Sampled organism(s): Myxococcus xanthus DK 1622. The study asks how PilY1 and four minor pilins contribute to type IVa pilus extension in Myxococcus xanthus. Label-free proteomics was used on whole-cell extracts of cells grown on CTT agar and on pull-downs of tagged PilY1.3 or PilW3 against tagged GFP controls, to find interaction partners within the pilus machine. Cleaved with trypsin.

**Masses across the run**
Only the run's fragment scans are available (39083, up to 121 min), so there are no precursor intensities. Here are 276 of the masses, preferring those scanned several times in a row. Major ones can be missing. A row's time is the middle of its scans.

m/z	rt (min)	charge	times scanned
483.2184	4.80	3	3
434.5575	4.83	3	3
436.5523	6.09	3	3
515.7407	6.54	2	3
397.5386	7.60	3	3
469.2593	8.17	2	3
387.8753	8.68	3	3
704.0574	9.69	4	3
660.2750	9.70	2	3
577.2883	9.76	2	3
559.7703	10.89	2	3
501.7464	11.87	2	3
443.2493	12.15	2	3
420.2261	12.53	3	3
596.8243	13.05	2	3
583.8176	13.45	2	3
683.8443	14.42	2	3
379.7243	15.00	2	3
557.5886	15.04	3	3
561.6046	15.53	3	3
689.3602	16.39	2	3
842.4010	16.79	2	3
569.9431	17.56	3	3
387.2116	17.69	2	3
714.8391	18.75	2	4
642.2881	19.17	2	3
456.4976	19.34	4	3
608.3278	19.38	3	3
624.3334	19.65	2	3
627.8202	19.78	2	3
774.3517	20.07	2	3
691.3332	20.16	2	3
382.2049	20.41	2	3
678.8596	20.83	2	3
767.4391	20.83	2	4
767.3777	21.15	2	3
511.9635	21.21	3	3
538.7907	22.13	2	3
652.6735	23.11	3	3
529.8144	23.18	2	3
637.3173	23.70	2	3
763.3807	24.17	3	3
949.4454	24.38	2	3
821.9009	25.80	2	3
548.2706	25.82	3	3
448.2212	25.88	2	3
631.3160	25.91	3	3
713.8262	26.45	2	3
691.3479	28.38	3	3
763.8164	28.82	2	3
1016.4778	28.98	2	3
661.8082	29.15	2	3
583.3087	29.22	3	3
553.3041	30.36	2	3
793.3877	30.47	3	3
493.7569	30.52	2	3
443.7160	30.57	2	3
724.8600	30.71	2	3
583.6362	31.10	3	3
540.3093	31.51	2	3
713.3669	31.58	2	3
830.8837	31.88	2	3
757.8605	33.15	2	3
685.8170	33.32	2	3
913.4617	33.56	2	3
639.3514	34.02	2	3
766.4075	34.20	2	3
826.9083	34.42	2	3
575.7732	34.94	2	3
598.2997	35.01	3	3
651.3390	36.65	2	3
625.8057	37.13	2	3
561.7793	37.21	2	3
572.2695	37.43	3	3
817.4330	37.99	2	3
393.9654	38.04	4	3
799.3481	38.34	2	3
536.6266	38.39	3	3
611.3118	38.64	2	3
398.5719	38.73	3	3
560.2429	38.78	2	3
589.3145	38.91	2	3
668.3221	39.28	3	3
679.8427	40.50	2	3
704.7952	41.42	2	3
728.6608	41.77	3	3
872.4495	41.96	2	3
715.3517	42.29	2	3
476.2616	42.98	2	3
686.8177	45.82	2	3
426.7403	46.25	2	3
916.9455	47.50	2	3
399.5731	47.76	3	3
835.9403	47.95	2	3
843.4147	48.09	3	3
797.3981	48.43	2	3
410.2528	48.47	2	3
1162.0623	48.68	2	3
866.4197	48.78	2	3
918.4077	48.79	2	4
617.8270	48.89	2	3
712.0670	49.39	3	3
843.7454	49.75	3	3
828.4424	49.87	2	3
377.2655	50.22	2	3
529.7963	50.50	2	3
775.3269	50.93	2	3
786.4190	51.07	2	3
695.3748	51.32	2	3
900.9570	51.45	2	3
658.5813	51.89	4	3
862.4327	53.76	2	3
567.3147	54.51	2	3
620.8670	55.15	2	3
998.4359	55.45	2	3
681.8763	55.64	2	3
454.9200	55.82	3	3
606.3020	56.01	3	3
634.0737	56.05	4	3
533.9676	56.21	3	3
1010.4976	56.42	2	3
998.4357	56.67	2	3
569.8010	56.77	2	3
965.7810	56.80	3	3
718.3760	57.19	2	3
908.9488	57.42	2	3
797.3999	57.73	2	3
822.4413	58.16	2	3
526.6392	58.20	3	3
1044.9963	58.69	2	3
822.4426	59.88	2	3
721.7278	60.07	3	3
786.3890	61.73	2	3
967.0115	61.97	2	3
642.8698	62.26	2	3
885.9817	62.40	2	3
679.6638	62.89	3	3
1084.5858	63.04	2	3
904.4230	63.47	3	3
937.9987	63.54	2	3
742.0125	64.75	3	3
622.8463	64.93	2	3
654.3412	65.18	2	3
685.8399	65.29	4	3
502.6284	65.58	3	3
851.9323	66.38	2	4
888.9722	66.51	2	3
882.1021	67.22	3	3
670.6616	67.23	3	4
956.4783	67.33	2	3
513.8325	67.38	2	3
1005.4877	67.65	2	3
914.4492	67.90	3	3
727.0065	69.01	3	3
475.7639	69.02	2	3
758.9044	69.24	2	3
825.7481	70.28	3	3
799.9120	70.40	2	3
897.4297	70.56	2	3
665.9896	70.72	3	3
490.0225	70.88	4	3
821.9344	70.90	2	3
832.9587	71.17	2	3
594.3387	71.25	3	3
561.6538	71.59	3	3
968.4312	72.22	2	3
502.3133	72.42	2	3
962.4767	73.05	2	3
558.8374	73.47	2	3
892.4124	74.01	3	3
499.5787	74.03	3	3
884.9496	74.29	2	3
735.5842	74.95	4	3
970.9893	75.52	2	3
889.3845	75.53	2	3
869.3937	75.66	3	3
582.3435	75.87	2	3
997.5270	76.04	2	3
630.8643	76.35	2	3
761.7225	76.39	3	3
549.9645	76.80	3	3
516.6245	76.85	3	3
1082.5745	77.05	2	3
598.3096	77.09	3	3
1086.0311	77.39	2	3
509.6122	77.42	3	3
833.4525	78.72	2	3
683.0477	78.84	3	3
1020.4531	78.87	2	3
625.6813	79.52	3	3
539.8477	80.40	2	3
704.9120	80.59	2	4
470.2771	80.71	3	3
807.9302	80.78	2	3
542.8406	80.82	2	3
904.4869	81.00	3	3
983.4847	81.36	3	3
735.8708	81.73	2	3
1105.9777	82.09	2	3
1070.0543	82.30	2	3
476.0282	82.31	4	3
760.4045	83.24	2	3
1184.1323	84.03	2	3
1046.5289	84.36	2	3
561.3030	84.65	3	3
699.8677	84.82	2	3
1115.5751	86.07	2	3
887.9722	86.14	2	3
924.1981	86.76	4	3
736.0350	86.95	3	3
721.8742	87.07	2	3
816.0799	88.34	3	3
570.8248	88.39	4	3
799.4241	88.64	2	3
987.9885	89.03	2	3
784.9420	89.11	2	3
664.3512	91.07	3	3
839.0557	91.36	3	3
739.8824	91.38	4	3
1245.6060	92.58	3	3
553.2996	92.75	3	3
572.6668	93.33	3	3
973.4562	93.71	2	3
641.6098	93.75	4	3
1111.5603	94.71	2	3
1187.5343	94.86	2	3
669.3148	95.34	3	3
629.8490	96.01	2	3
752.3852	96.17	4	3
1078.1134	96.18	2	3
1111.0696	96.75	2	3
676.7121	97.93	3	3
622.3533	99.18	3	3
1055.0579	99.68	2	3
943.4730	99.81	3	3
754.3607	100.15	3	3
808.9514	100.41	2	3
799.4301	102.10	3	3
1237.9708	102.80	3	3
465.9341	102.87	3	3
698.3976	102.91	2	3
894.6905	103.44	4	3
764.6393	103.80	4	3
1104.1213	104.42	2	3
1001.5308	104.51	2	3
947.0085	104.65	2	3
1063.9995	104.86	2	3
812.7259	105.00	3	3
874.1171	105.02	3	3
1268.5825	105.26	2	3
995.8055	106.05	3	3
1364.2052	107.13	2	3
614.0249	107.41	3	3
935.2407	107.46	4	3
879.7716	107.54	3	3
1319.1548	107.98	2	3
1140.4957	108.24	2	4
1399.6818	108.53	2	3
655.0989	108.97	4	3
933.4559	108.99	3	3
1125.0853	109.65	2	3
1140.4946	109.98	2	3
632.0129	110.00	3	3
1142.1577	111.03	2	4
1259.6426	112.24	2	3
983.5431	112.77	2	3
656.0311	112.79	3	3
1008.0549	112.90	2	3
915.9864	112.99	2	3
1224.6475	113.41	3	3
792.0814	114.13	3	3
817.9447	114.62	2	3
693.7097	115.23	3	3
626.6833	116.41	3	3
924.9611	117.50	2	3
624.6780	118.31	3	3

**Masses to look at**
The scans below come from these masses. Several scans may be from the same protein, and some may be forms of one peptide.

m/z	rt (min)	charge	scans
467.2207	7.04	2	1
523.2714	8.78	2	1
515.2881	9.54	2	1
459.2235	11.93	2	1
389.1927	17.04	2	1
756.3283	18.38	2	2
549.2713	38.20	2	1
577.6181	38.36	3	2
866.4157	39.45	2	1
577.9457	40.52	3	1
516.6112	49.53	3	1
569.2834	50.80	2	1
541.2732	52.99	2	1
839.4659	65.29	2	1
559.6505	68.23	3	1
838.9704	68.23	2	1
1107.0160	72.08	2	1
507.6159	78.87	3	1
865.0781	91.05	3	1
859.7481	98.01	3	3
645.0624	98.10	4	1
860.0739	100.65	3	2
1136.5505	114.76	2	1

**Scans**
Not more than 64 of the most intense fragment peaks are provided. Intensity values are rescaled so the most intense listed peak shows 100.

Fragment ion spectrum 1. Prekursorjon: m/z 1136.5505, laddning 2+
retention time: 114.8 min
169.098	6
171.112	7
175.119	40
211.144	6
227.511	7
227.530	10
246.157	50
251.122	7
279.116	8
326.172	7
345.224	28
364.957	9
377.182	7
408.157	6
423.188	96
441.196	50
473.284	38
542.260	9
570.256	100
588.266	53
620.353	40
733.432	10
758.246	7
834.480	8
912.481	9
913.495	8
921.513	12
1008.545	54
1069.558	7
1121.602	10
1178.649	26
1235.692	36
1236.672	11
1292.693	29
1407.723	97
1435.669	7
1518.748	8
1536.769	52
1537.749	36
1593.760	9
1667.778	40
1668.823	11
Peak assignments: 175.12: y1 +R, 246.16: y2 +A, 345.22: y3 +V, 473.28: y4 +Q, 620.35: y5 +F, 733.43: y6 +L, 834.48: y7 +T, 921.51: y8 +S, 1008.55: y9 +S, 1178.65: y11 +GL, 1235.69: y12 +G, 1292.69: y13 +G, 1407.72: y14 +N[+0.9840], 1536.77: y15 +E, 1667.78: y16 +M, 1518.75: y15-H2O, 441.20: b4-NH3, 588.27: b5-NH3, 171.11: internal GL, 251.12: internal FM-CO, 279.12: internal FM, 408.16: internal FME
Assignment: QDLTFMEN[+0.9840]GGGLSSTLFQVAR - 0.99
Source protein: Dipeptidyl-peptidase (MXAN_3774, Q1D5W7)

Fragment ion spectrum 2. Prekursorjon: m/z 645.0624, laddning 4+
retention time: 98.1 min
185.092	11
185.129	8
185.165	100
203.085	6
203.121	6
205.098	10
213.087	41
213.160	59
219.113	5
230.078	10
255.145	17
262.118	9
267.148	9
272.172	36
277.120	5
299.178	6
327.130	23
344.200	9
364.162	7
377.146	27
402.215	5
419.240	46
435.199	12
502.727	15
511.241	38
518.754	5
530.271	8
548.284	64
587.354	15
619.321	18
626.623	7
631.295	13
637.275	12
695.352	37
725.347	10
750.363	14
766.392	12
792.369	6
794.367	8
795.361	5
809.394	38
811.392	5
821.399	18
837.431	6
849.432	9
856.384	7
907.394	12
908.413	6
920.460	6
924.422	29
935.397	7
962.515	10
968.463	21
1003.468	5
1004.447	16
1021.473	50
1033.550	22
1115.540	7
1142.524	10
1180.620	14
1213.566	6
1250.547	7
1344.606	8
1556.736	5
Peak assignments: 272.17: y2 +PR, 419.24: y3 +F, 548.28: y4 +E, 695.35: y5 +F, 809.39: y6 +N, 924.42: y7 +D, 1021.47: y8 +P, 511.24: y8^2, 1250.55: y11 +GGD, 213.16: b2 +LV, 344.20: b3 +M, 849.43: b8, 962.52: b9 +I, 1033.55: b10 +A, 1180.62: b11 +F, 255.15: y2-NH3, 402.22: y3-NH3, 530.27: y4-H2O, 792.37: y6-NH3, 907.39: y7-NH3, 1003.47: y8-H2O, 1004.45: y8-NH3, 502.73: y8-NH3^2, 856.38: y15-NH3^2, 185.17: a2, 185.09: internal DP-CO, 185.13: internal AI, 203.09: internal MA, 205.10: internal FG, 213.09: internal DP, 219.11: internal AF, 230.08: internal DN, 262.12: internal NF, 277.12: internal FE, 327.13: internal PDN, 364.16: internal PEH, 377.15: internal DNF, 435.20: internal APEH, 619.32: internal PEHAIA
Assignment: LVMAPEHAIAFFGGDPDNFEFPR - 0.99
Source protein: Dipeptidyl-peptidase (MXAN_3774, Q1D5W7)

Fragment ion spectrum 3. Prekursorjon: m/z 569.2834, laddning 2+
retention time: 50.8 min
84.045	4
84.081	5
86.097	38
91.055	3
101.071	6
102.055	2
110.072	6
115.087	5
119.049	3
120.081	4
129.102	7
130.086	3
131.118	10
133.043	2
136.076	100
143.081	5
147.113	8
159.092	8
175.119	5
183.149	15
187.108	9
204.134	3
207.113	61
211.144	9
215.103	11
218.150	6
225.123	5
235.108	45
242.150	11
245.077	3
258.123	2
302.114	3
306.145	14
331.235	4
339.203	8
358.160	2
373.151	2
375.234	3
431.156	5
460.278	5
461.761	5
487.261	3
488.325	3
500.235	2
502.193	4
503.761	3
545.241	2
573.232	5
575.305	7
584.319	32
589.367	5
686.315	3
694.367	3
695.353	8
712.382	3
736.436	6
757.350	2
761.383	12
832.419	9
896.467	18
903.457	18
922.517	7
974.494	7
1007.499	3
Peak assignments: 147.11: y1 +K, 218.15: y2 +A, 331.24: y3 +I, 460.28: y4 +E, 575.31: y5 +D, 761.38: y6 +W, 832.42: y7 +A, 903.46: y8 +A, 974.49: y9 +A, 235.11: b2 +YA, 306.15: b3 +A, 129.10: y1-H2O, 130.09: y1-NH3, 207.11: a2, 115.09: internal AA-CO, 143.08: internal AA, 245.08: internal DE, 258.12: internal AW, 302.11: internal WD, 358.16: internal DEI, 373.15: internal AWD, 431.16: internal WDE, 502.19: internal AWDE, 84.05: imm(E-H2O), 84.08: imm(K-NH3), 86.10: imm(L/I), 102.06: imm(E), 136.08: imm(Y), 159.09: imm(W)
Assignment: YAAAWDEIAK - 0.99
Source protein: Dipeptidyl-peptidase (MXAN_3774, Q1D5W7)

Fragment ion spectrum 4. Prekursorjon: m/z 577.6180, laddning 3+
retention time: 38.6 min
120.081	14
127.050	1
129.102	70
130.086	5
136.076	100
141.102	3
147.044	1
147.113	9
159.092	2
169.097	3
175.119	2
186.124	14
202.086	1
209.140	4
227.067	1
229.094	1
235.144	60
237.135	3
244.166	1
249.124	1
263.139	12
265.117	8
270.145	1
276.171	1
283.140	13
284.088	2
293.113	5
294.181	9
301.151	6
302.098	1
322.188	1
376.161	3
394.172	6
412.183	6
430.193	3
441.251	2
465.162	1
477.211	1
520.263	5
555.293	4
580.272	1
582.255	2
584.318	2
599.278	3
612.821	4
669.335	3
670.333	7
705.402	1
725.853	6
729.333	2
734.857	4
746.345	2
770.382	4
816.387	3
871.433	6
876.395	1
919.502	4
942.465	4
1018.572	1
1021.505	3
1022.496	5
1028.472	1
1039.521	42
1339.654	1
Peak assignments: 147.11: y1 +K, 294.18: y2 +F, 441.25: y3 +F, 555.29: y4 +N, 669.34: y5 +N, 770.38: y6 +T, 871.43: y7 +T, 942.47: y8 +A, 1039.52: y9 +P, 520.26: y9^2, 612.82: y11^2 +GK, 1339.65: y12 +D, 670.33: y12^2, 734.86: y13^2 +E, 816.39: y14^2 +Y, 263.14: b2 +VY, 129.10: y1-H2O, 130.09: y1-NH3, 276.17: y2-H2O, 1021.51: y9-H2O, 1022.50: y9-NH3, 725.85: y13-H2O^2, 580.27: b11-NH3^2, 235.14: a2, 141.10: internal PA-CO, 169.10: internal PA, 186.12: internal GK, 229.09: internal NN, 265.12: internal YE-CO, 270.15: internal PAT, 284.09: internal EDG-H2O, 293.11: internal YE, 301.15: internal DGK, 302.10: internal EDG, 376.16: internal NNF, 430.19: internal EDGK, 465.16: internal YEDG, 477.21: internal TNNF, 599.28: internal PATTNN, 120.08: imm(F), 136.08: imm(Y)
Assignment: VYEDGKPATTNNFFK - 0.99
Source protein: Dipeptidyl-peptidase (MXAN_3774, Q1D5W7)

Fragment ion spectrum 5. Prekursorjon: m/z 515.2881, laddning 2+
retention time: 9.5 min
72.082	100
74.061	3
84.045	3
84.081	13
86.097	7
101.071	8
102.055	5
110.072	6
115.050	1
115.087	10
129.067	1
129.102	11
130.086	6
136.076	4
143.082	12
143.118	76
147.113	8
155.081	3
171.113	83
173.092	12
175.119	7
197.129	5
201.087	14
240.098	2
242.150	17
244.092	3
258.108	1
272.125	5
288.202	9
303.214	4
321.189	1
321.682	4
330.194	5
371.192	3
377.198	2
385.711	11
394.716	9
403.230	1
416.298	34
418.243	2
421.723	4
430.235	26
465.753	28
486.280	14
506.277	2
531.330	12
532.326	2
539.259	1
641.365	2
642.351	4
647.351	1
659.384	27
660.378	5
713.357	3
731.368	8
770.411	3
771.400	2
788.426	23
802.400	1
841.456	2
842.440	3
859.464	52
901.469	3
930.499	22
Peak assignments: 147.11: y1 +K, 303.21: y2 +R, 416.30: y3 +L, 531.33: y4 +D, 659.38: y5 +Q, 330.19: y5^2, 788.43: y6 +E, 394.72: y6^2, 859.46: y7 +A, 430.24: y7^2, 930.50: y8 +A, 465.75: y8^2, 171.11: b2 +VA, 242.15: b3 +A, 371.19: b4 +E, 129.10: y1-H2O, 130.09: y1-NH3, 642.35: y5-NH3, 321.19: y5-H2O^2, 321.68: y5-NH3^2, 770.41: y6-H2O, 771.40: y6-NH3, 385.71: y6-H2O^2, 841.46: y7-H2O, 842.44: y7-NH3, 421.72: y7-NH3^2, 143.12: a2, 115.09: internal AA-CO, 143.08: internal AA, 173.09: internal AE-CO, 201.09: internal AE, 240.10: internal EQ-H2O, 244.09: internal QD, 258.11: internal EQ, 272.13: internal AAE, 72.08: imm(V), 84.05: imm(E-H2O), 84.08: imm(K-NH3), 86.10: imm(L/I), 101.07: imm(Q), 102.06: imm(E)
Assignment: VAAEQDLRK - 0.99
Source protein: Dipeptidyl-peptidase (MXAN_3774, Q1D5W7)

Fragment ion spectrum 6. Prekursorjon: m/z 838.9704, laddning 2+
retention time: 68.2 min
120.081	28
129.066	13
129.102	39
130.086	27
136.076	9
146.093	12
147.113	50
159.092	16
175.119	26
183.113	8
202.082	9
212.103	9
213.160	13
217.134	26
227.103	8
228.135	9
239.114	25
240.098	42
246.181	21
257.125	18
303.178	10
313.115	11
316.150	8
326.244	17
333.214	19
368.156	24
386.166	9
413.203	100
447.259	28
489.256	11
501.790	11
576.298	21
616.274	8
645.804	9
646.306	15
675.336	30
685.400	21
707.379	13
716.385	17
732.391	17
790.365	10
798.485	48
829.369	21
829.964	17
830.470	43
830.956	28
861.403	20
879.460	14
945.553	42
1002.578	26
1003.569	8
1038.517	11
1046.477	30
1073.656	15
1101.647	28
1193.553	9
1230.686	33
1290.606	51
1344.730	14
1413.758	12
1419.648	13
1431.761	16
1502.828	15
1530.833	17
Peak assignments: 147.11: y1 +K, 246.18: y2 +V, 333.21: y3 +S, 447.26: y4 +N, 576.30: y5 +E, 732.39: y7 +GV, 879.46: y8 +F, 685.40: b6, 798.49: b7 +L, 945.55: b8 +F, 1002.58: b9 +G, 501.79: b9^2, 1101.65: b10 +V, 1230.69: b11 +E, 1344.73: b12 +N, 1431.76: b13 +S, 716.39: b13^2, 1530.83: b14 +V, 129.10: y1-H2O, 130.09: y1-NH3, 1502.83: y14-H2O, 1413.76: b13-H2O, 707.38: b13-H2O^2, 1073.66: a10, 829.96: precursor-H2O^2, 202.08: internal NS, 228.14: internal NL, 120.08: imm(F)
Assignment: RISTNLLFGVENSVK - 0.99
Source protein: Dipeptidyl-peptidase (MXAN_3774, Q1D5W7)

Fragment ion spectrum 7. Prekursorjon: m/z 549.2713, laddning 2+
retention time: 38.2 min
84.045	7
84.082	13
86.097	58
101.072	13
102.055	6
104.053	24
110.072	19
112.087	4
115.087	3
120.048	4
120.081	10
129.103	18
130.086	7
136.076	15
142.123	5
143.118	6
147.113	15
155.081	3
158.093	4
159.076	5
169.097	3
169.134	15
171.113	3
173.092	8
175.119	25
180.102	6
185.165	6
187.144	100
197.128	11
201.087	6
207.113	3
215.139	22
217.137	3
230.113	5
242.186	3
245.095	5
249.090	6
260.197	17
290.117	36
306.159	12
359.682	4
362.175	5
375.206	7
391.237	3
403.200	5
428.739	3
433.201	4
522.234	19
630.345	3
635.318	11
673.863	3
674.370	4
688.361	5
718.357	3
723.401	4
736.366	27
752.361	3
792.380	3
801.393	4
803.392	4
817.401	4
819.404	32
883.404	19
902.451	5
Peak assignments: 175.12: y1 +R, 306.16: y2 +M, 522.23: y4 +SE, 635.32: y5 +L, 736.37: y6 +T, 883.40: y7 +M[+15.9949], 215.14: b2 +TL, 362.18: b3 +M[+15.9949], 792.38: b7, 158.09: y1-NH3, 718.36: y6-H2O, 359.68: y6-H2O^2, 819.40: y7-CH4SO, 433.20: y7-H2O^2, 197.13: b2-H2O, 187.14: a2, 249.09: internal M[+15.9949]T, 84.05: imm(E-H2O), 86.10: imm(L/I), 102.06: imm(E), 104.05: imm(M), 112.09: imm(R-NH3)
Assignment: TLM[+15.9949]TLSEMR - 0.99
Source protein: Dipeptidyl-peptidase (MXAN_3774, Q1D5W7)

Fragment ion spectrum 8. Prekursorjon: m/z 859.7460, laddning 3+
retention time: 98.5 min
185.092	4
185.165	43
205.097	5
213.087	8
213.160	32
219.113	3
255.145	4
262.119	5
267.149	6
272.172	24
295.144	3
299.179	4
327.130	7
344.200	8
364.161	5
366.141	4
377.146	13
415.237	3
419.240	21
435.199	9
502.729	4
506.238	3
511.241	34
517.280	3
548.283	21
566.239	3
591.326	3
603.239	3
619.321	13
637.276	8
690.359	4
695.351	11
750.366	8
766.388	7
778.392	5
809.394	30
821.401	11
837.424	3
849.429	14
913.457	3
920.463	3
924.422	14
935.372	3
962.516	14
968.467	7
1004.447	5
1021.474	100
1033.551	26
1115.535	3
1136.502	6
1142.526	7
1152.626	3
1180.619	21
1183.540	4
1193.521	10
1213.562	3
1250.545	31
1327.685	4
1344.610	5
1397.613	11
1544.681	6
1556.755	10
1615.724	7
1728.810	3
The same neutral mass as scan 2, at another charge and at about the same time. Shared peaks include scan 2's y3, y4, y5, y6, y7, y8, y8^2 and y11.
Peak assignments: 272.17: y2 +PR, 419.24: y3 +F, 548.28: y4 +E, 695.35: y5 +F, 809.39: y6 +N, 924.42: y7 +D, 1021.47: y8 +P, 511.24: y8^2, 1136.50: y9 +D, 1193.52: y10 +G, 1250.55: y11 +G, 1397.61: y12 +F, 1544.68: y13 +F, 1615.72: y14 +A, 1728.81: y15 +I, 213.16: b2 +LV, 344.20: b3 +M, 415.24: b4 +A, 778.39: b7 +PEH, 849.43: b8 +A, 962.52: b9 +I, 1033.55: b10 +A, 517.28: b10^2, 1180.62: b11 +F, 1327.69: b12 +F, 1556.76: b15 +GGD, 255.15: y2-NH3, 1004.45: y8-NH3, 502.73: y8-NH3^2, 185.17: a2, 1152.63: a11, 185.09: internal DP-CO, 205.10: internal FG, 213.09: internal DP, 219.11: internal AF, 262.12: internal NF, 267.15: internal FF-CO, 295.14: internal FF, 327.13: internal PDN, 364.16: internal PEH, 377.15: internal DNF, 435.20: internal APEH, 603.24: internal PDNFE, 619.32: internal PEHAIA
Assignment: LVMAPEHAIAFFGGDPDNFEFPR - 0.99
Source protein: Dipeptidyl-peptidase (MXAN_3774, Q1D5W7)

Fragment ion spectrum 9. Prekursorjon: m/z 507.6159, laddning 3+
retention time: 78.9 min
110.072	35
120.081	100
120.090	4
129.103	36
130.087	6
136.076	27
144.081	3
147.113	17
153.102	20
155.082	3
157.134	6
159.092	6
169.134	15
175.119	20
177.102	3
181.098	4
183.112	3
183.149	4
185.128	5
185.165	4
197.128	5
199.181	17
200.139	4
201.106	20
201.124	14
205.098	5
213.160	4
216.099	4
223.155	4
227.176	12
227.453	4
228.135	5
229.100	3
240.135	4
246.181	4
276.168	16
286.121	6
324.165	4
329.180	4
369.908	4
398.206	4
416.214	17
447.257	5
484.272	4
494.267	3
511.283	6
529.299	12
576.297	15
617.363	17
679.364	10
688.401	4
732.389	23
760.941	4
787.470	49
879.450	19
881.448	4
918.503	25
Compared with scan 6, this peptide measures about 156.10 Da lighter. The peaks in common include that scan's y1, y2, y4, y5, y7 and y8. Moved by the same mass: that scan's b6 to 529.30 (b5 here).
Peak assignments: 147.11: y1 +K, 246.18: y2 +V, 447.26: y4 +NS, 576.30: y5 +E, 732.39: y7 +GV, 879.45: y8 +F, 201.12: b2 +IS, 416.21: b4 +TN, 529.30: b5 +L, 129.10: y1-H2O, 130.09: y1-NH3, 329.18: y6-H2O^2, 183.11: b2-H2O, 398.21: b4-H2O, 511.28: b5-H2O, 120.08: imm(F)
Assignment: ISTNLLFGVENSVK - 0.99
Source protein: Dipeptidyl-peptidase (MXAN_3774, Q1D5W7)

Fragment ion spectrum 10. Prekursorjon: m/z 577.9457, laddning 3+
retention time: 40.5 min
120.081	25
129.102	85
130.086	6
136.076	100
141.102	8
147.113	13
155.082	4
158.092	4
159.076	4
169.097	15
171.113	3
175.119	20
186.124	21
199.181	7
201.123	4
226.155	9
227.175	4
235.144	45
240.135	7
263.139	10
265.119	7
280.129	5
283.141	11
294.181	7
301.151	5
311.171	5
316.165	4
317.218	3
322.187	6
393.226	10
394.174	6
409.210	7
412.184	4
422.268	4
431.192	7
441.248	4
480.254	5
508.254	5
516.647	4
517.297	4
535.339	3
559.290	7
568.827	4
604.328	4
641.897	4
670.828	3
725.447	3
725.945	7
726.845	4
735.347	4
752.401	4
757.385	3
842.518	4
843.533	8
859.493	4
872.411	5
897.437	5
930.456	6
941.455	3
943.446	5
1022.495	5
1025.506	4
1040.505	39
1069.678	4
Compared with scan 4, this peptide measures about 0.98 Da heavier. The peaks in common include scan 4's b2, y1, y2 and y3. Moved by the same mass, divided by the ion's charge: scan 4's y7 to 872.41, y8 to 943.45, y9 to 1040.51, y12^2 to 670.83, y13^2 to 735.35.
Peak assignments: 147.11: y1 +K, 294.18: y2 +F, 441.25: y3 +F, 872.41: y7, 943.45: y8 +A, 1040.51: y9 +P, 670.83: y12^2 +DGK, 735.35: y13^2 +E, 263.14: b2 +VY, 129.10: y1-H2O, 130.09: y1-NH3, 1022.50: y9-H2O, 235.14: a2, 141.10: internal PA-CO, 169.10: internal PA, 186.12: internal GK, 226.16: internal KP, 301.15: internal DGK, 120.08: imm(F), 136.08: imm(Y)
Assignment: VYEDGKPATTNN[+0.9840]FFK - 0.60; alternatively VYEDGKPATTN[+0.9840]NFFK - 0.35
The peaks do not settle the modification site.
Source protein: Dipeptidyl-peptidase (MXAN_3774, Q1D5W7)

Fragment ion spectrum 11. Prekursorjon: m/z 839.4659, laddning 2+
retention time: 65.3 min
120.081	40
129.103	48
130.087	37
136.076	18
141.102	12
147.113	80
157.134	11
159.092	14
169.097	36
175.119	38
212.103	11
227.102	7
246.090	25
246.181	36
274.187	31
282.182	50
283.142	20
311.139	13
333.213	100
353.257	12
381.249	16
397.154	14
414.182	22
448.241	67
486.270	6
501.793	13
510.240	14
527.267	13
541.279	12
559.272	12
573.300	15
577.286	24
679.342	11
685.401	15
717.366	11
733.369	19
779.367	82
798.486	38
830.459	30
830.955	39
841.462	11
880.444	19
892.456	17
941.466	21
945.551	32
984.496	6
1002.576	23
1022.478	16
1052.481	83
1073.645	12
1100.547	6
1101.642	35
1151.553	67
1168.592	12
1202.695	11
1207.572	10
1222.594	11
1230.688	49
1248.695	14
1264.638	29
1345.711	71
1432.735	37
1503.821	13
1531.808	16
Relative to scan 6, the neutral mass is about 0.99 Da heavier. Recurring here: that scan's b8, b9, b9^2, b10, b11, y1, y2 and y3. Moved by the same mass: scan 6's b12 to 1345.71, b13 to 1432.74, b14 to 1531.81, y4 to 448.24, y5 to 577.29.
Peak assignments: 147.11: y1 +K, 246.18: y2 +V, 333.21: y3 +S, 448.24: y4 +N[+0.9840], 577.29: y5 +E, 733.37: y7 +GV, 880.44: y8 +F, 685.40: b6, 798.49: b7 +L, 945.55: b8 +F, 1002.58: b9 +G, 501.79: b9^2, 1101.64: b10 +V, 1230.69: b11 +E, 1345.71: b12 +N[+0.9840], 1432.74: b13 +S, 1531.81: b14 +V, 129.10: y1-H2O, 130.09: y1-NH3, 559.27: y5-H2O, 1503.82: y14-H2O, 1073.65: a10, 1202.70: a11, 830.46: precursor-H2O^2, 830.96: precursor-NH3^2, 120.08: imm(F)
Assignment: RISTNLLFGVEN[+0.9840]SVK - 0.99
Source protein: Dipeptidyl-peptidase (MXAN_3774, Q1D5W7)

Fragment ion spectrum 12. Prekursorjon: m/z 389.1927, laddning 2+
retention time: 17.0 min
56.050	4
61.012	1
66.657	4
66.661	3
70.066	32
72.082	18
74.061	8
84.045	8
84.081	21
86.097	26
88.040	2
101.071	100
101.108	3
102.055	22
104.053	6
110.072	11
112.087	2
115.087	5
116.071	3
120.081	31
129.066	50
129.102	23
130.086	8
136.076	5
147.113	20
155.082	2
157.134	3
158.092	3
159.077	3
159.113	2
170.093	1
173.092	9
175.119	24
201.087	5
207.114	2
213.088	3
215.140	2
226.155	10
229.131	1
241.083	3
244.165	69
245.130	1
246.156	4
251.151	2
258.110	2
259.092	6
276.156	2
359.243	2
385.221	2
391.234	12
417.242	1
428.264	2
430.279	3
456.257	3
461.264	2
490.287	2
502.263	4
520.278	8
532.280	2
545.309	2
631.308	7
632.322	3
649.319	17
Peak assignments: 147.11: y1 +K, 244.17: y2 +P, 391.23: y3 +F, 520.28: y4 +E, 649.32: y5 +E, 129.07: b2 +GA, 258.11: b3 +E, 129.10: y1-H2O, 130.09: y1-NH3, 226.16: y2-H2O, 502.26: y4-H2O, 631.31: y5-H2O, 101.07: a2, 173.09: internal AE-CO, 201.09: internal AE, 241.08: internal EE-H2O, 245.13: internal FP, 259.09: internal EE, 70.07: imm(P), 84.05: imm(E-H2O), 84.08: imm(K-NH3), 101.11: imm(K), 102.06: imm(E), 120.08: imm(F)
Assignment: GAEEFPK - 0.99
Source protein: Dipeptidyl-peptidase (MXAN_3774, Q1D5W7)

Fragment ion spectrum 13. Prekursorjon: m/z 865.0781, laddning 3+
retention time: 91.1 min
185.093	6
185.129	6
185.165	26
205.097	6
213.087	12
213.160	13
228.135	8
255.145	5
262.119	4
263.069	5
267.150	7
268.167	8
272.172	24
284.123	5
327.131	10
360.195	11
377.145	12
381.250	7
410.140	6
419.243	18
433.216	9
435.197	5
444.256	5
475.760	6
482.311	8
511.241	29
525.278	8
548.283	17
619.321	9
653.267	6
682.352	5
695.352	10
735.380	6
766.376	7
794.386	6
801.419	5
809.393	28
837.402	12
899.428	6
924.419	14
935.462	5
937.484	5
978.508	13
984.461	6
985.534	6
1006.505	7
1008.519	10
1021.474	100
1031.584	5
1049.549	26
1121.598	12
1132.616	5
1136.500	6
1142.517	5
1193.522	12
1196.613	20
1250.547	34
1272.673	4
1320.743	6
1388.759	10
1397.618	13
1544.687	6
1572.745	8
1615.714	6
Relative to scan 2, this peptide measures about 15.99 Da heavier. Shared peaks include scan 2's y3, y4, y5, y6, y7, y8, y8^2 and y11. Shifted by that mass: that scan's b3 to 360.20, b9 to 978.51, b10 to 1049.55, b11 to 1196.61.
Peak assignments: 272.17: y2 +PR, 419.24: y3 +F, 548.28: y4 +E, 695.35: y5 +F, 809.39: y6 +N, 924.42: y7 +D, 1021.47: y8 +P, 511.24: y8^2, 1136.50: y9 +D, 1193.52: y10 +G, 1250.55: y11 +G, 1397.62: y12 +F, 1544.69: y13 +F, 1615.71: y14 +A, 213.16: b2 +LV, 360.20: b3 +M[+15.9949], 794.39: b7, 433.22: b8^2 +A, 978.51: b9 +I, 1049.55: b10 +A, 525.28: b10^2, 1196.61: b11 +F, 1572.75: b15, 255.15: y2-NH3, 1132.62: b11-CH4SO, 185.17: a2, 185.09: internal DP-CO, 185.13: internal AI, 205.10: internal FG, 213.09: internal DP, 262.12: internal NF, 327.13: internal PDN, 377.15: internal DNF, 435.20: internal APEH, 619.32: internal PEHAIA
Assignment: LVM[+15.9949]APEHAIAFFGGDPDNFEFPR - 0.99
Source protein: Dipeptidyl-peptidase (MXAN_3774, Q1D5W7)

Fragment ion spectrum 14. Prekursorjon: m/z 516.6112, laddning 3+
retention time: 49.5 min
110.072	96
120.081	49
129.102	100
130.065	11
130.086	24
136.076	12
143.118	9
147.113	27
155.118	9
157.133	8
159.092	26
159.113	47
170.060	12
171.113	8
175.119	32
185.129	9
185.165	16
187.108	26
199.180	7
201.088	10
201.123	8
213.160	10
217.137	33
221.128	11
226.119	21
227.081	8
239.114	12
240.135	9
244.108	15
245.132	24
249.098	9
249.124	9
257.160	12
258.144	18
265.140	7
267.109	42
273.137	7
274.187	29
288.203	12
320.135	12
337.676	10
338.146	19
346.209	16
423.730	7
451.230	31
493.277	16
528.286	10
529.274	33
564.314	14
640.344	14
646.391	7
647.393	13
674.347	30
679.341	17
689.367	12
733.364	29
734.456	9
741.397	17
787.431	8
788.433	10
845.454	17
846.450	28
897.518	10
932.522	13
Peak assignments: 147.11: y1 +K, 346.21: y3 +AQ, 493.28: y4 +F, 640.34: y5 +F, 741.40: y6 +T, 267.11: b2 +HE, 338.15: b3 +A, 451.23: b4 +L, 226.12: b4^2, 564.31: b5 +L, 679.34: b6 +D, 129.10: y1-H2O, 130.09: y1-NH3, 257.16: y2-H2O, 258.14: y2-NH3, 249.10: b2-H2O, 320.14: b3-H2O, 239.11: a2, 110.07: imm(H), 120.08: imm(F)
Assignment: HEALLDKTFFAQK - 0.99
Source protein: Dipeptidyl-peptidase (MXAN_3774, Q1D5W7)

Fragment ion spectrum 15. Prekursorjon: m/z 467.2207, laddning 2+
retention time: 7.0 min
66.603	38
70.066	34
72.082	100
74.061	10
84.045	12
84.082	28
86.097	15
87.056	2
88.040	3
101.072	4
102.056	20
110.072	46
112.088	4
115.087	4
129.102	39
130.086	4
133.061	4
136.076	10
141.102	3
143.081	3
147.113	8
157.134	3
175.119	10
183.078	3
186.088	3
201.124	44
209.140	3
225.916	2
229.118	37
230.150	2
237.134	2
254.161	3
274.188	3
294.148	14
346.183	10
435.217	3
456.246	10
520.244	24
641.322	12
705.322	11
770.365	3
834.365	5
Peak assignments: 147.11: y1 +K, 294.15: y2 +M[+15.9949], 520.24: y4 +PE, 705.32: y6 +AN, 834.37: y7 +E, 229.12: b2 +VE, 129.10: y1-H2O, 130.09: y1-NH3, 230.15: y2-CH4SO, 456.25: y4-CH4SO, 641.32: y6-CH4SO, 770.37: y7-CH4SO, 201.12: a2, 186.09: internal AN, 70.07: imm(P), 72.08: imm(V), 84.05: imm(E-H2O), 84.08: imm(K-NH3), 87.06: imm(N), 102.06: imm(E)
Assignment: VEANPEM[+15.9949]K - 0.99
Source protein: Dipeptidyl-peptidase (MXAN_3774, Q1D5W7)

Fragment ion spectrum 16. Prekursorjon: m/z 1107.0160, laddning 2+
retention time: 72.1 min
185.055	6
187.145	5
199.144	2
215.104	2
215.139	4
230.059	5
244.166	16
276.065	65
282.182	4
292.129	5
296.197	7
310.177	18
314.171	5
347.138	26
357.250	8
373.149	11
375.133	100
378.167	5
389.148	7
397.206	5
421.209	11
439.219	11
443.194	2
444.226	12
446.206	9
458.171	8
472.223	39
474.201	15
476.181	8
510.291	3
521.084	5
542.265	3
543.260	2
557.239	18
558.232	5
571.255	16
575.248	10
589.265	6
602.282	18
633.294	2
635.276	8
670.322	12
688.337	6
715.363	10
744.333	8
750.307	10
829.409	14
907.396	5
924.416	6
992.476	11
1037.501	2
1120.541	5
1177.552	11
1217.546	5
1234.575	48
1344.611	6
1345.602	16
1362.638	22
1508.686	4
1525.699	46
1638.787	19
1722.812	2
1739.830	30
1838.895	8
Peak assignments: 310.18: y2 +YK, 439.22: y3 +E, 602.28: y4 +Y, 715.36: y5 +L, 829.41: y6 +N, 992.48: y7 +Y, 1120.54: y8 +Q, 1177.55: y9 +G, 1234.58: y10 +G, 1362.64: y11 +Q, 1525.70: y12 +Y, 1638.79: y13 +L, 1739.83: y14 +T, 1838.90: y15 +V, 276.07: b2 +C[+57.0215]D, 375.13: b3 +V, 474.20: b4 +V, 575.25: b5 +T, 688.34: b6 +L, 421.21: y3-H2O, 1217.55: y10-NH3, 1344.61: y11-H2O, 1345.60: y11-NH3, 1722.81: y14-NH3, 557.24: b5-H2O, 670.32: b6-H2O, 347.14: a3, 446.21: a4, 187.15: internal TL-CO, 199.14: internal VV, 215.10: internal DV, 215.14: internal TL, 292.13: internal YQ, 314.17: internal DVV
Assignment: C[+57.0215]DVVTLYQGGQYNLYEYK - 0.99
Source protein: Dipeptidyl-peptidase (MXAN_3774, Q1D5W7)

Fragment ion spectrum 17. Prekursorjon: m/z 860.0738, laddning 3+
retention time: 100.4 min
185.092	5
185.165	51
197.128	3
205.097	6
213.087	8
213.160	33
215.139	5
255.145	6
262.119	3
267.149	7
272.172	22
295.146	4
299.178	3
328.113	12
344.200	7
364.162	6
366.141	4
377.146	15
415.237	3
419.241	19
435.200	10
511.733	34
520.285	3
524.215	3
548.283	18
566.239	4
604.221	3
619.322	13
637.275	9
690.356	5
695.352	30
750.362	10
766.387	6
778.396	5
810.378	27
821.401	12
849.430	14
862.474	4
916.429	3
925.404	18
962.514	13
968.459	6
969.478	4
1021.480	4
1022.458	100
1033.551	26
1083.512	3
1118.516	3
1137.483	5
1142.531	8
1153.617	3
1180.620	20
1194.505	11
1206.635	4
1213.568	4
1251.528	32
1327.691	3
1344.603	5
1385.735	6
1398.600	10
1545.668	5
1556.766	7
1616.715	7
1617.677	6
Against scan 2, the neutral mass is about 0.98 Da heavier. Shared peaks include scan 2's b8, b9, b10, b11, y2, y3, y4 and y5. Shifted by that mass, divided by the ion's charge: that scan's y6 to 810.38, y7 to 925.40, y8 to 1022.46, y8^2 to 511.73, y11 to 1251.53.
Peak assignments: 272.17: y2 +PR, 419.24: y3 +F, 548.28: y4 +E, 695.35: y5 +F, 810.38: y6 +N[+0.9840], 925.40: y7 +D, 1022.46: y8 +P, 511.73: y8^2, 1137.48: y9 +D, 1194.51: y10 +G, 1251.53: y11 +G, 1398.60: y12 +F, 1545.67: y13 +F, 1616.72: y14 +A, 213.16: b2 +LV, 344.20: b3 +M, 415.24: b4 +A, 778.40: b7 +PEH, 849.43: b8 +A, 962.51: b9 +I, 1033.55: b10 +A, 1180.62: b11 +F, 1327.69: b12 +F, 1556.77: b15 +GGD, 255.15: y2-NH3, 185.17: a2, 185.09: internal DP-CO, 205.10: internal FG, 213.09: internal DP, 262.12: internal FGG, 267.15: internal FF-CO, 295.15: internal FF, 328.11: internal DPD, 364.16: internal PEH, 377.15: internal FGGD, 435.20: internal APEH, 604.22: internal PDN[+0.9840]FE, 619.32: internal PEHAIA
Assignment: LVMAPEHAIAFFGGDPDN[+0.9840]FEFPR - 0.99
Source protein: Dipeptidyl-peptidase (MXAN_3774, Q1D5W7)

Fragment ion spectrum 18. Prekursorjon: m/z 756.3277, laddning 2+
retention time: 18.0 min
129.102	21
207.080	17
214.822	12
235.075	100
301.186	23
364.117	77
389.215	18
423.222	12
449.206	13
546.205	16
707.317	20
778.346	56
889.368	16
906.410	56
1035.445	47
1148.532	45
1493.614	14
Peak assignments: 389.22: y4, 707.32: y7 +C[+57.0215]SA, 778.35: y8 +A, 906.41: y9 +Q, 1035.45: y10 +E, 1148.53: y11 +L, 235.08: b2 +M[+15.9949]S, 364.12: b3 +E, 129.10: y1-H2O, 889.37: y9-NH3, 207.08: a2
Assignment: M[+15.9949]SELEQAC[+57.0215]SAGNAK - 0.99
Source protein: Dipeptidyl-peptidase (MXAN_3774, Q1D5W7)

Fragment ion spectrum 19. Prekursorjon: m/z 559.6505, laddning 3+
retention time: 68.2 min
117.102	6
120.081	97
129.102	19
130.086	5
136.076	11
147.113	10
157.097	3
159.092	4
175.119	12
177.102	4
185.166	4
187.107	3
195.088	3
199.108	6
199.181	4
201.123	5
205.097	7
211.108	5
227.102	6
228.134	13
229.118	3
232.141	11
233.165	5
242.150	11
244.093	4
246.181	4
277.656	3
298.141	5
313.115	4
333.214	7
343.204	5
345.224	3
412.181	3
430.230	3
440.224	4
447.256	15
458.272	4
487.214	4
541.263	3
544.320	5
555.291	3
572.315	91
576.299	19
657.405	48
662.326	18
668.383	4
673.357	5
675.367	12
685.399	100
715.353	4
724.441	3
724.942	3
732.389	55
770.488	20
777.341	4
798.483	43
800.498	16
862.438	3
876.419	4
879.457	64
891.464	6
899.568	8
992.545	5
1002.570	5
The same neutral mass as scan 6, in a different charge state and at about the same time. Recurring here: that scan's b9, y1, y2, y3, y4, y5, y7 and y8.
Peak assignments: 147.11: y1 +K, 246.18: y2 +V, 333.21: y3 +S, 447.26: y4 +N, 576.30: y5 +E, 675.37: y6 +V, 732.39: y7 +G, 879.46: y8 +F, 992.55: y9 +L, 458.27: b4, 572.32: b5 +N, 685.40: b6 +L, 343.20: b6^2, 798.48: b7 +L, 1002.57: b9 +FG, 129.10: y1-H2O, 130.09: y1-NH3, 430.23: y4-NH3, 862.44: y8-NH3, 555.29: b5-NH3, 277.66: b5-H2O^2, 544.32: a5, 657.41: a6, 770.49: a7, 157.10: internal GV, 177.10: internal FG-CO, 187.11: internal SV, 201.12: internal IS, 205.10: internal FG, 211.11: internal VE-H2O, 228.13: internal NL, 229.12: internal VE, 244.09: internal EN, 120.08: imm(F)
Assignment: RISTNLLFGVENSVK - 0.99
Source protein: Dipeptidyl-peptidase (MXAN_3774, Q1D5W7)

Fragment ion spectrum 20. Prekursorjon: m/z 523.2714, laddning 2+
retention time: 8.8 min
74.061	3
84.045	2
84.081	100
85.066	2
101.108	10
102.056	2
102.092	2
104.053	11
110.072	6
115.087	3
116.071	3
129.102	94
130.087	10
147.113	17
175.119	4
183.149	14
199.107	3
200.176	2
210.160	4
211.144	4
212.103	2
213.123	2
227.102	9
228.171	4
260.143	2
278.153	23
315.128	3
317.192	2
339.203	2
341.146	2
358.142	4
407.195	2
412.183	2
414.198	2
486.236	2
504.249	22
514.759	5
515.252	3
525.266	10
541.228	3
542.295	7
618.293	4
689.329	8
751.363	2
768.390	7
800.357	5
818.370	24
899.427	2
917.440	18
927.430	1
Peak assignments: 147.11: y1 +K, 278.15: y2 +M, 407.20: y3 +E, 504.25: y4 +P, 618.29: y5 +N, 689.33: y6 +A, 818.37: y7 +E, 917.44: y8 +V, 228.17: b2 +KV, 542.30: b5 +EAN, 768.39: b7 +PE, 899.43: b8 +M, 129.10: y1-H2O, 130.09: y1-NH3, 260.14: y2-H2O, 486.24: y4-H2O, 800.36: y7-H2O, 210.16: b2-H2O, 211.14: b2-NH3, 339.20: b3-H2O, 525.27: b5-NH3, 751.36: b7-NH3, 101.11: a1, 200.18: a2, 514.76: precursor-NH3^2, 199.11: internal PE-CO, 212.10: internal NP, 227.10: internal PE, 315.13: internal EAN, 341.15: internal NPE, 358.14: internal PEM, 412.18: internal EANP, 414.20: internal VEAN, 84.05: imm(E-H2O), 84.08: imm(K-NH3), 102.06: imm(E), 104.05: imm(M)
Assignment: KVEANPEMK - 0.99
Source protein: Dipeptidyl-peptidase (MXAN_3774, Q1D5W7)

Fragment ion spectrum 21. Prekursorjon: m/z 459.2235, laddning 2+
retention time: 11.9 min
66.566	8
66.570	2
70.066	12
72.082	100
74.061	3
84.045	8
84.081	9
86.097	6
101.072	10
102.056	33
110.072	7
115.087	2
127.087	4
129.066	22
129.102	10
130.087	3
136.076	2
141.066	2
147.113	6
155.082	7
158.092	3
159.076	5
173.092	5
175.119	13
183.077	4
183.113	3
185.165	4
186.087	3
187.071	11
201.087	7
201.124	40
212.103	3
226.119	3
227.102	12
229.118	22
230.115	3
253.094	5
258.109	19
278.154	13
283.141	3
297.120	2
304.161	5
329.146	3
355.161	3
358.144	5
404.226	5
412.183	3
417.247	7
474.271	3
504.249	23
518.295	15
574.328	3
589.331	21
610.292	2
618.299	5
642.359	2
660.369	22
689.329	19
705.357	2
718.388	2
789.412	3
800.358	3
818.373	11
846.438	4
Relative to scan 15, the neutral mass is about 15.99 Da lighter. The peaks in common include that scan's b2 and y1. Shifted by that mass: scan 15's y2 to 278.15, y4 to 504.25, y6 to 689.33, y7 to 818.37.
Peak assignments: 147.11: y1 +K, 278.15: y2 +M, 504.25: y4 +PE, 689.33: y6 +AN, 818.37: y7 +E, 229.12: b2 +VE, 129.10: y1-H2O, 130.09: y1-NH3, 800.36: y7-H2O, 201.12: a2, 158.09: internal AN-CO, 186.09: internal AN, 212.10: internal NP, 227.10: internal PE, 283.14: internal ANP, 358.14: internal PEM, 412.18: internal EANP, 70.07: imm(P), 72.08: imm(V), 84.05: imm(E-H2O), 84.08: imm(K-NH3), 102.06: imm(E)
Assignment: VEANPEMK - 0.99
Source protein: Dipeptidyl-peptidase (MXAN_3774, Q1D5W7)
Apparently also in the isolation window: EAGSGLATGR [z=2] - 175.12: y1, 201.09: b2, 258.11: b3, 404.23: y4, 574.33: y6, 718.39: y8

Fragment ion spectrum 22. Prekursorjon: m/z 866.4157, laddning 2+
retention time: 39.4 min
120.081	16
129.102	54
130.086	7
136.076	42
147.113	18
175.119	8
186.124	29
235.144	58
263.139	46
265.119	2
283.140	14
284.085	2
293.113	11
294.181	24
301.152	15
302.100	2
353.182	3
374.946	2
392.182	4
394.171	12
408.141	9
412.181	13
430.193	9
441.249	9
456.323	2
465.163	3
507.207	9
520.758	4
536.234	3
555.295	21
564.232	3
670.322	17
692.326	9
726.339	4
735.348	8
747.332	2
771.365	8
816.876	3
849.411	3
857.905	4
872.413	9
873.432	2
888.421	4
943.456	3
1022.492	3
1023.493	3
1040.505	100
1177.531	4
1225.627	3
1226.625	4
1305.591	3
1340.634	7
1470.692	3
Against scan 4, this peptide measures about 0.98 Da heavier. The peaks in common include that scan's b2, y1, y2, y3 and y4. Moved by the same mass: scan 4's y5 to 670.32, y6 to 771.37, y7 to 872.41, y8 to 943.46, y9 to 1040.51.
Peak assignments: 147.11: y1 +K, 294.18: y2 +F, 441.25: y3 +F, 555.30: y4 +N, 670.32: y5 +N[+0.9840], 771.37: y6 +T, 872.41: y7 +T, 943.46: y8 +A, 1040.51: y9 +P, 520.76: y9^2, 1225.63: y11 +GK, 1340.63: y12 +D, 735.35: y13^2 +E, 816.88: y14^2 +Y, 263.14: b2 +VY, 392.18: b3 +E, 507.21: b4 +D, 564.23: b5 +G, 692.33: b6 +K, 1177.53: b11, 129.10: y1-H2O, 130.09: y1-NH3, 1022.49: y9-H2O, 1023.49: y9-NH3, 726.34: y13-H2O^2, 235.14: a2, 536.23: a5, 857.91: precursor-NH3^2, 186.12: internal GK, 265.12: internal YE-CO, 284.09: internal EDG-H2O, 293.11: internal YE, 301.15: internal DGK, 302.10: internal EDG, 408.14: internal YED, 430.19: internal EDGK, 465.16: internal YEDG, 120.08: imm(F), 136.08: imm(Y), 1226.63: y11+i
Assignment: VYEDGKPATTN[+0.9840]NFFK - 0.99
Source protein: Dipeptidyl-peptidase (MXAN_3774, Q1D5W7)

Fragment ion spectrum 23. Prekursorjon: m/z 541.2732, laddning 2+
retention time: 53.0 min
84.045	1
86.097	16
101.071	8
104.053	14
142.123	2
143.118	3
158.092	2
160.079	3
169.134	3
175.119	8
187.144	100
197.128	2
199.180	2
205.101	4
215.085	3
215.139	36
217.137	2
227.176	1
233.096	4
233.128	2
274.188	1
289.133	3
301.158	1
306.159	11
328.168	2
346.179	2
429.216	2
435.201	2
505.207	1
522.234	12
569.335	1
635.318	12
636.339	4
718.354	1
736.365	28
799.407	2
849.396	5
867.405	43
Against scan 7, the neutral mass is about 16.00 Da lighter. The peaks in common include scan 7's b2, y1, y2, y4, y5 and y6. Moved by the same mass: scan 7's b3 to 346.18, y7 to 867.41.
Peak assignments: 175.12: y1 +R, 306.16: y2 +M, 435.20: y3 +E, 522.23: y4 +S, 635.32: y5 +L, 736.37: y6 +T, 867.41: y7 +M, 215.14: b2 +TL, 346.18: b3 +M, 158.09: y1-NH3, 289.13: y2-NH3, 505.21: y4-NH3, 718.35: y6-H2O, 849.40: y7-H2O, 197.13: b2-H2O, 328.17: b3-H2O, 429.22: b4-H2O, 187.14: a2, 205.10: internal MT-CO, 215.09: internal MT-H2O, 233.10: internal MT, 84.05: imm(E-H2O), 86.10: imm(L/I), 104.05: imm(M)
Assignment: TLMTLSEMR - 0.99
Source protein: Dipeptidyl-peptidase (MXAN_3774, Q1D5W7)

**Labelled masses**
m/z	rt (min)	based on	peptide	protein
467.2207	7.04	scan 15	VEANPEM[+15.9949]K	Dipeptidyl-peptidase (Q1D5W7)
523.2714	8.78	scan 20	KVEANPEMK	Dipeptidyl-peptidase (Q1D5W7)
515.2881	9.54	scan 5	VAAEQDLRK	Dipeptidyl-peptidase (Q1D5W7)
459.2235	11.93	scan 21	VEANPEMK	Dipeptidyl-peptidase (Q1D5W7)
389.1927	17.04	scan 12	GAEEFPK	Dipeptidyl-peptidase (Q1D5W7)
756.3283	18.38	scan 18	M[+15.9949]SELEQAC[+57.0215]SAGNAK	Dipeptidyl-peptidase (Q1D5W7)
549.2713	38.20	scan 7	TLM[+15.9949]TLSEMR	Dipeptidyl-peptidase (Q1D5W7)
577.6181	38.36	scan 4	VYEDGKPATTNNFFK	Dipeptidyl-peptidase (Q1D5W7)
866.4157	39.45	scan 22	VYEDGKPATTN[+0.9840]NFFK	Dipeptidyl-peptidase (Q1D5W7)
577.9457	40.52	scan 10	VYEDGKPATTNN[+0.9840]FFK (site uncertain)	Dipeptidyl-peptidase (Q1D5W7)
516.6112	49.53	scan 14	HEALLDKTFFAQK	Dipeptidyl-peptidase (Q1D5W7)
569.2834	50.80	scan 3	YAAAWDEIAK	Dipeptidyl-peptidase (Q1D5W7)
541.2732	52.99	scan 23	TLMTLSEMR	Dipeptidyl-peptidase (Q1D5W7)
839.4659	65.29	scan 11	RISTNLLFGVEN[+0.9840]SVK	Dipeptidyl-peptidase (Q1D5W7)
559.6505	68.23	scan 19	RISTNLLFGVENSVK	Dipeptidyl-peptidase (Q1D5W7)
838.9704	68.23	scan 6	RISTNLLFGVENSVK	Dipeptidyl-peptidase (Q1D5W7)
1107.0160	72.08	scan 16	C[+57.0215]DVVTLYQGGQYNLYEYK	Dipeptidyl-peptidase (Q1D5W7)
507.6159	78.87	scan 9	ISTNLLFGVENSVK	Dipeptidyl-peptidase (Q1D5W7)
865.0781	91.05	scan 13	LVM[+15.9949]APEHAIAFFGGDPDNFEFPR	Dipeptidyl-peptidase (Q1D5W7)
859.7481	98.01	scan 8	LVMAPEHAIAFFGGDPDNFEFPR	Dipeptidyl-peptidase (Q1D5W7)
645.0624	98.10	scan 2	LVMAPEHAIAFFGGDPDNFEFPR	Dipeptidyl-peptidase (Q1D5W7)
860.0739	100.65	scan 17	LVMAPEHAIAFFGGDPDN[+0.9840]FEFPR	Dipeptidyl-peptidase (Q1D5W7)
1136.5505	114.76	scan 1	QDLTFMEN[+0.9840]GGGLSSTLFQVAR	Dipeptidyl-peptidase (Q1D5W7)

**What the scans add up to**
- Scans 1, 2, 3, 4, 5, 6, 7, 8, 9, 10, 11, 12, 13, 14, 15, 16, 17, 18, 19, 20, 21, 22 and 23: 14 peptides of Dipeptidyl-peptidase (MXAN_3774, Q1D5W7). These scans cover residues 163-176, 179-196, 203-225, 235-249, 290-298, 313-327, 333-363, 366-375, 385-405 and 410-416 of its 714 residues.